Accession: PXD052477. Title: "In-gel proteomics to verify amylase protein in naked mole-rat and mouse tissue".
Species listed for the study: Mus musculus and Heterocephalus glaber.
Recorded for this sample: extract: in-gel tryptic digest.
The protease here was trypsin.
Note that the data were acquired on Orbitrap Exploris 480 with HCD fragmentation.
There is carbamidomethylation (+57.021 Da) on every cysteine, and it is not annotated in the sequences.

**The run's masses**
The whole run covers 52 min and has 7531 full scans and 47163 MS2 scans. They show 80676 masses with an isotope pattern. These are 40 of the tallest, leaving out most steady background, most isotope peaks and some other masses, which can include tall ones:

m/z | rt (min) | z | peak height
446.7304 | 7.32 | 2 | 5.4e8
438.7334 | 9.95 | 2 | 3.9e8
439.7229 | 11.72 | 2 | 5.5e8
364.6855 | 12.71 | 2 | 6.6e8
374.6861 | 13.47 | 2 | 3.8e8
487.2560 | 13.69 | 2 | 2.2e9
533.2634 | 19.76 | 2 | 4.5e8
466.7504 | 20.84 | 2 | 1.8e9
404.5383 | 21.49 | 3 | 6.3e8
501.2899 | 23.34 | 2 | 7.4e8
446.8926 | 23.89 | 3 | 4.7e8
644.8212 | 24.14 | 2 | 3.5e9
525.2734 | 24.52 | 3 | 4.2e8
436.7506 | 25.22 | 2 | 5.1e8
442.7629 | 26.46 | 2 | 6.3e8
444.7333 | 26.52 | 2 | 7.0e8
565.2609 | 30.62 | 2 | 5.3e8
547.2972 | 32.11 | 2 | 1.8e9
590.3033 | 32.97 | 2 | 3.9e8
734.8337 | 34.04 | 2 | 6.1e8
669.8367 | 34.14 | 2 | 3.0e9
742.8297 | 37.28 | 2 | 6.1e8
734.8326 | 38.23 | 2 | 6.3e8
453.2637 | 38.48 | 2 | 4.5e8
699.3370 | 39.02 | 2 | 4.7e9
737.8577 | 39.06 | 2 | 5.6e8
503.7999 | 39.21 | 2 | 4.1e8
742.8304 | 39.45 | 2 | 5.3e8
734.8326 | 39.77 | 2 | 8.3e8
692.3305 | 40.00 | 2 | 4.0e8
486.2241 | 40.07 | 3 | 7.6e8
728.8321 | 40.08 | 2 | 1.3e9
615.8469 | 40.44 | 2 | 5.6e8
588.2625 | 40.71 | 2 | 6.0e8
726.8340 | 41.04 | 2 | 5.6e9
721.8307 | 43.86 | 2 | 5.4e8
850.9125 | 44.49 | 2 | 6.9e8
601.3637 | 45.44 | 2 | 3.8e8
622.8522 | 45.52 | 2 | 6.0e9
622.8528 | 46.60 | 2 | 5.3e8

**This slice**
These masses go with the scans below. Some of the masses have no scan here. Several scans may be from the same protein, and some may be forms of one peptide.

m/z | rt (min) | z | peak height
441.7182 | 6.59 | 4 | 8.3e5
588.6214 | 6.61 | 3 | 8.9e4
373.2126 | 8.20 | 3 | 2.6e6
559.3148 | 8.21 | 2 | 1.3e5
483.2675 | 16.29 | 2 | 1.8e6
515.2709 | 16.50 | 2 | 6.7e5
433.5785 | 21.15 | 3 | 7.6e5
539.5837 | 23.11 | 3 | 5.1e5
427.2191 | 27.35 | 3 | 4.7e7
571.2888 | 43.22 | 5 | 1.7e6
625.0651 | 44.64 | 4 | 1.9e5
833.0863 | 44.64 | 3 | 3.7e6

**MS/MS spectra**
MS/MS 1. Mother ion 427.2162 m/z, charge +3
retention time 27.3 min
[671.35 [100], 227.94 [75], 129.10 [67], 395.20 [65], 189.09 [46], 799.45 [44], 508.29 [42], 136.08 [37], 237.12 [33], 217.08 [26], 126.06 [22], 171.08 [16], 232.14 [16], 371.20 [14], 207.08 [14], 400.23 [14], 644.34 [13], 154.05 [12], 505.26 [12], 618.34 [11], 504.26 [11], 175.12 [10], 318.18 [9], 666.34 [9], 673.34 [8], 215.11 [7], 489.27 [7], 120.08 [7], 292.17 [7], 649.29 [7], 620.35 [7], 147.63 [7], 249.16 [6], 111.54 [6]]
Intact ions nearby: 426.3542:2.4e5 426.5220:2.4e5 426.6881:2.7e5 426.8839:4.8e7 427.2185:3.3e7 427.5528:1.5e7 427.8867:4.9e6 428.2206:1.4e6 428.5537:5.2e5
Assignments: 175.12 is y1 | 232.14 is y2 | 395.20 is y3 | 508.29 is y4 | 671.35 is y5 | 799.45 is y6 | 400.23 is y6++ | 217.08 is b2 | 215.11 is y2-NH3 | 189.09 is a2 | 292.17 is internal YK | 136.08 is imm Y
Best hit: SETYKYLYGR
P(correct): 0.99

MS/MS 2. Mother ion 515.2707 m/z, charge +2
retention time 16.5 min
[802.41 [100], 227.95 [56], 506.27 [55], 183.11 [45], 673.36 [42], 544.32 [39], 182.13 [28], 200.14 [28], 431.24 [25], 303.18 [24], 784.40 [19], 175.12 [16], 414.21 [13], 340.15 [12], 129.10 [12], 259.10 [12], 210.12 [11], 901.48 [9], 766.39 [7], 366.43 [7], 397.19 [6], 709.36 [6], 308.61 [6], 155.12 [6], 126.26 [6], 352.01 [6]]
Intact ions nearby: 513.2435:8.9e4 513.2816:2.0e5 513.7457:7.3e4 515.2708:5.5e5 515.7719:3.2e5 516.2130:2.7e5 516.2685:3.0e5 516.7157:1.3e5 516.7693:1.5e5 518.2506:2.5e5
Assignments: 175.12 is y1 | 303.18 is y2 | 431.24 is y3 | 544.32 is y4 | 673.36 is y5 | 802.41 is y6 | 901.48 is y7 | 414.21 is y3-NH3 | 784.40 is y6-H2O | 210.12 is b2-H2O | 340.15 is b3-NH3 | 709.36 is b6-H2O | 200.14 is a2 | 506.27 is p-H2O++
Best hit: QVEELQQR
P(correct): 0.99

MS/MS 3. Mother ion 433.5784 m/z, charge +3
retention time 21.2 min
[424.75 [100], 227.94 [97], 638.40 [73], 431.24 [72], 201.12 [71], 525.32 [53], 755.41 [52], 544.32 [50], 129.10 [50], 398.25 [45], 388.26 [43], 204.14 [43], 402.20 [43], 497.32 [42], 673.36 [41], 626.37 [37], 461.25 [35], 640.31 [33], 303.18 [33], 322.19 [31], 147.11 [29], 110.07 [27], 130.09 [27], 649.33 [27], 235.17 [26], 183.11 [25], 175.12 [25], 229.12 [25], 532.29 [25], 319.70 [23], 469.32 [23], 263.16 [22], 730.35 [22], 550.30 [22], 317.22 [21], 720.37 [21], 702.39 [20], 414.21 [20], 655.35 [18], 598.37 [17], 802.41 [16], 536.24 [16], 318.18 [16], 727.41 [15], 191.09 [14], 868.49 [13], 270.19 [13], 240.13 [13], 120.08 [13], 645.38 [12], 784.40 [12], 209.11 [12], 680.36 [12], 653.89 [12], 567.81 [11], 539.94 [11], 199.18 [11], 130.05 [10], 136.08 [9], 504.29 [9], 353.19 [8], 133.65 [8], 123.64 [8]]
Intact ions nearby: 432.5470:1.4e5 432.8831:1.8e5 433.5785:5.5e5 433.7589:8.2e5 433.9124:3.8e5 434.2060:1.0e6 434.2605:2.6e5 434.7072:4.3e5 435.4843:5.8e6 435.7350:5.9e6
Relative to scan 2, the neutral mass is about 269.19 Da heavier. The peaks in common include scan 2's y1, y2, y3, y4, y5 and y6.
Assignments: 175.12 is y1 | 303.18 is y2 | 431.24 is y3 | 544.32 is y4 | 673.36 is y5 | 802.41 is y6 | 270.19 is b2 | 398.25 is b3 | 497.32 is b4 | 626.37 is b5 | 755.41 is b6 | 868.49 is b7 | 414.21 is y3-NH3 | 655.35 is y5-H2O | 784.40 is y6-H2O | 469.32 is a4 | 598.37 is a5 | 727.41 is a6
Best hit: LRQVEELQQR
P(correct): 0.99
Another precursor seems to contribute: EVLHAIGK (2+, m/z 433.76): 147.11 is y1 | 204.14 is y2 | 229.12 is b2 | 317.22 is y3 | 388.26 is y4 | 525.32 is y5 | 550.30 is b5 | 638.40 is y6

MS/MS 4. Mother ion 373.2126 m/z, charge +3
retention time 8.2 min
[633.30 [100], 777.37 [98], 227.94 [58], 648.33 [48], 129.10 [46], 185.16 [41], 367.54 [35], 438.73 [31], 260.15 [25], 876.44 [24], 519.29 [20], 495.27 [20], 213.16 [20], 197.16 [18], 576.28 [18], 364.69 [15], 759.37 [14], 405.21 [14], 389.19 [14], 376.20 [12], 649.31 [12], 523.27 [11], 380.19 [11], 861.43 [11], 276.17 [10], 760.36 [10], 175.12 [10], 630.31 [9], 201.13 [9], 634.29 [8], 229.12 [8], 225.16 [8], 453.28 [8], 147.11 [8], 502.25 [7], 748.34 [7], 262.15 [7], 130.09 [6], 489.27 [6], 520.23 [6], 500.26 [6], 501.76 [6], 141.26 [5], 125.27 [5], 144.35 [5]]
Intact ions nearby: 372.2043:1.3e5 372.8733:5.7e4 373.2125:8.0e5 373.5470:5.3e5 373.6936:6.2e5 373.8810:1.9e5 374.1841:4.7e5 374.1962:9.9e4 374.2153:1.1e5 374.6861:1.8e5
Assignments: 147.11 is y1 | 519.29 is y4 | 260.15 is y4++ | 648.33 is y5 | 777.37 is y6 | 389.19 is y6++ | 876.44 is y7 | 438.73 is y7++ | 495.27 is y8++ | 129.10 is y1-H2O | 130.09 is y1-NH3 | 630.31 is y5-H2O | 759.37 is y6-H2O | 760.36 is y6-NH3 | 380.19 is y6-H2O++ | 225.16 is b2-NH3 | 367.54 is p-NH3+++ | 185.16 is internal LV-CO | 201.13 is internal VE-CO | 213.16 is internal LV | 229.12 is internal VE
Best hit: KLVEESREK
P(correct): 0.99

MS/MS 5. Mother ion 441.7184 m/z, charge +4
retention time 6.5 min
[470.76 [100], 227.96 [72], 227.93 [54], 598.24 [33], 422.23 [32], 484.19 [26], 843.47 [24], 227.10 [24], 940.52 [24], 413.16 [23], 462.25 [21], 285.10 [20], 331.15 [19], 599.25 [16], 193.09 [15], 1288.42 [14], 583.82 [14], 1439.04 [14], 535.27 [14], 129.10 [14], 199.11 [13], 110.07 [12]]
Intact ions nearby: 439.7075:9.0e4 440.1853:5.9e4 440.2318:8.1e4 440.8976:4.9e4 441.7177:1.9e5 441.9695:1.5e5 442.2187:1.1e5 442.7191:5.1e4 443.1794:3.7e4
Assignments: 843.47 is y7 | 422.23 is y7++ | 940.52 is y8 | 470.76 is y8++ | 583.82 is y10++ | 285.10 is b2 | 413.16 is b3 | 484.19 is b4 | 598.24 is b5 | 129.10 is y1-H2O | 462.25 is y8-NH3++ | 199.11 is internal PE-CO | 227.10 is internal PE | 110.07 is imm H
Best hit: HM(ox)QANPEPPKKNNDK
P(correct): 0.90

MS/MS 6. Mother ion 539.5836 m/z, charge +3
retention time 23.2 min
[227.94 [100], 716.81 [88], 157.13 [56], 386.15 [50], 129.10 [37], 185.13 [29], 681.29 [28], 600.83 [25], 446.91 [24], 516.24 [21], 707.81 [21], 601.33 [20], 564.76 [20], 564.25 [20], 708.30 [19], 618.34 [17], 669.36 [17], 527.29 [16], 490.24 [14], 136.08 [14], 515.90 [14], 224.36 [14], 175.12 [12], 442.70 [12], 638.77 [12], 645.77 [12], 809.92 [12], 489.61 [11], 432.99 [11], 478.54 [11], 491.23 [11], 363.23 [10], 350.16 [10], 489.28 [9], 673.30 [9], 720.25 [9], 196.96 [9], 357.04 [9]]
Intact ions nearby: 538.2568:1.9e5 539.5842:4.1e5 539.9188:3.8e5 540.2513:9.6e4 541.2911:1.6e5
Assignments: 175.12 is y1 | 490.24 is y4 | 442.70 is y7++ | 645.77 is y11++ | 681.29 is y12++ | 716.81 is y13++ | 515.90 is y14+++ | 185.13 is b2 | 618.34 is b7 | 564.25 is b11++ | 707.81 is y13-H2O++ | 708.30 is y13-NH3++ | 157.13 is a2 | 136.08 is imm Y | 516.24 is y14+++ iso1 | 564.76 is b11++ iso1
Best hit: ALAAAGYDVEKNNSR, carrying a calcium ion in place of two protons (+37.947 Da) at an undetermined site
P(correct): 0.90

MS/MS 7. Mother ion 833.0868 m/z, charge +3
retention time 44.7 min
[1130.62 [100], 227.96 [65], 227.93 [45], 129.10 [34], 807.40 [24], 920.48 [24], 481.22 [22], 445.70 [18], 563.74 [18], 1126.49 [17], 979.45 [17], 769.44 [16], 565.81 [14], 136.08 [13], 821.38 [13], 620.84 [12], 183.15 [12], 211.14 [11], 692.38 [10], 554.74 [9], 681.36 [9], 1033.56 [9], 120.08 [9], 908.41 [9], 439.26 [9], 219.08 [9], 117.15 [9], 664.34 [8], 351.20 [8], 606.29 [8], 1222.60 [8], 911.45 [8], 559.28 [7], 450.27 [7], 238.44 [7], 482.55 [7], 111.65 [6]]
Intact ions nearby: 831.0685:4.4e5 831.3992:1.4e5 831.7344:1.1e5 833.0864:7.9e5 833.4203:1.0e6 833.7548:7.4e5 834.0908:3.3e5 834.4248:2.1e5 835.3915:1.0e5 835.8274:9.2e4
Assignments: 351.20 is y3 | 450.27 is y4 | 807.40 is y7 | 920.48 is y8 | 1033.56 is y9 | 1130.62 is y10 | 565.81 is y10++ | 606.29 is b6 | 821.38 is b9 | 908.41 is b10 | 979.45 is b11 | 1126.49 is b12 | 563.74 is b12++ | 129.10 is y1-H2O | 620.84 is y11-H2O++ | 445.70 is b10-H2O++ | 481.22 is b11-H2O++ | 554.74 is b12-H2O++ | 183.15 is internal PL-CO | 211.14 is internal PL | 219.08 is internal AM(ox) | 439.26 is internal PLLD | 120.08 is imm F
Best hit: DSFKAGGSASAM(ox)LQPLLDNQVGFK
P(correct): 0.99

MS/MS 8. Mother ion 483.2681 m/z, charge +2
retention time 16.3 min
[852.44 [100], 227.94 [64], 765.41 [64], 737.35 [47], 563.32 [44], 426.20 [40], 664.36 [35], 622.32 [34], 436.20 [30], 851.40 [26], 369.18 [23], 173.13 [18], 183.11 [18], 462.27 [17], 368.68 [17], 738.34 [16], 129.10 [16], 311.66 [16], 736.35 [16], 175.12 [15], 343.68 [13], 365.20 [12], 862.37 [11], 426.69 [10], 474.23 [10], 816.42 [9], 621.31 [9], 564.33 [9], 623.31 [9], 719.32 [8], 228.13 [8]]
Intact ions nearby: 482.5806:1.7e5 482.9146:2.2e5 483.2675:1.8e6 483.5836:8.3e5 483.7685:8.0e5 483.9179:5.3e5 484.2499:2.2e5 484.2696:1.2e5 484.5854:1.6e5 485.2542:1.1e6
Assignments: 175.12 is y1 | 462.27 is y4 | 563.32 is y5 | 664.36 is y6 | 765.41 is y7 | 852.44 is y8 | 183.11 is b2-H2O | 173.13 is a2
Best hit: ISTTTTSVR
P(correct): 0.99

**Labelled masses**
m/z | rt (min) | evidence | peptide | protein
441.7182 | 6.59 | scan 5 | HM(ox)QANPEPPKKNNDK | Rsu1
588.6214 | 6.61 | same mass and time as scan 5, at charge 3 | HM(ox)QANPEPPKKNNDK | Rsu1
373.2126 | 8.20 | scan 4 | KLVEESREK | Rsu1
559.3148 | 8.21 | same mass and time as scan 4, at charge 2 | KLVEESREK | Rsu1
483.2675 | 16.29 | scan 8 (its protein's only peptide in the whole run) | ISTTTTSVR | POR (rests on one peptide)
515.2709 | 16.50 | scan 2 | QVEELQQR | Pym1
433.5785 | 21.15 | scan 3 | LRQVEELQQR | Pym1
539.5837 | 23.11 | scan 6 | ALAAAGYDVEKNNSR + a calcium ion in place of two protons (+37.947 Da) (site open) | H1-4 (or a close relative)
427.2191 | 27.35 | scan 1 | SETYKYLYGR | Rsu1
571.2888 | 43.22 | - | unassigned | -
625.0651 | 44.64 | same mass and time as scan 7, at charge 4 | DSFKAGGSASAM(ox)LQPLLDNQVGFK | Psmb1
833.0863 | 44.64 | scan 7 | DSFKAGGSASAM(ox)LQPLLDNQVGFK | Psmb1

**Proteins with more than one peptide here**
- Scans 1, 4 and 5: 3 peptides of Ras suppressor protein 1 (Rsu1, Q01730, Mus musculus). These scans cover residues 7-15 and 239-263 of its 277 residues.
- Scans 2 and 3: 2 peptides of Partner of Y14 and mago (Pym1, Q8CHP5, Mus musculus). These scans cover residues 160-169 of its 203 residues.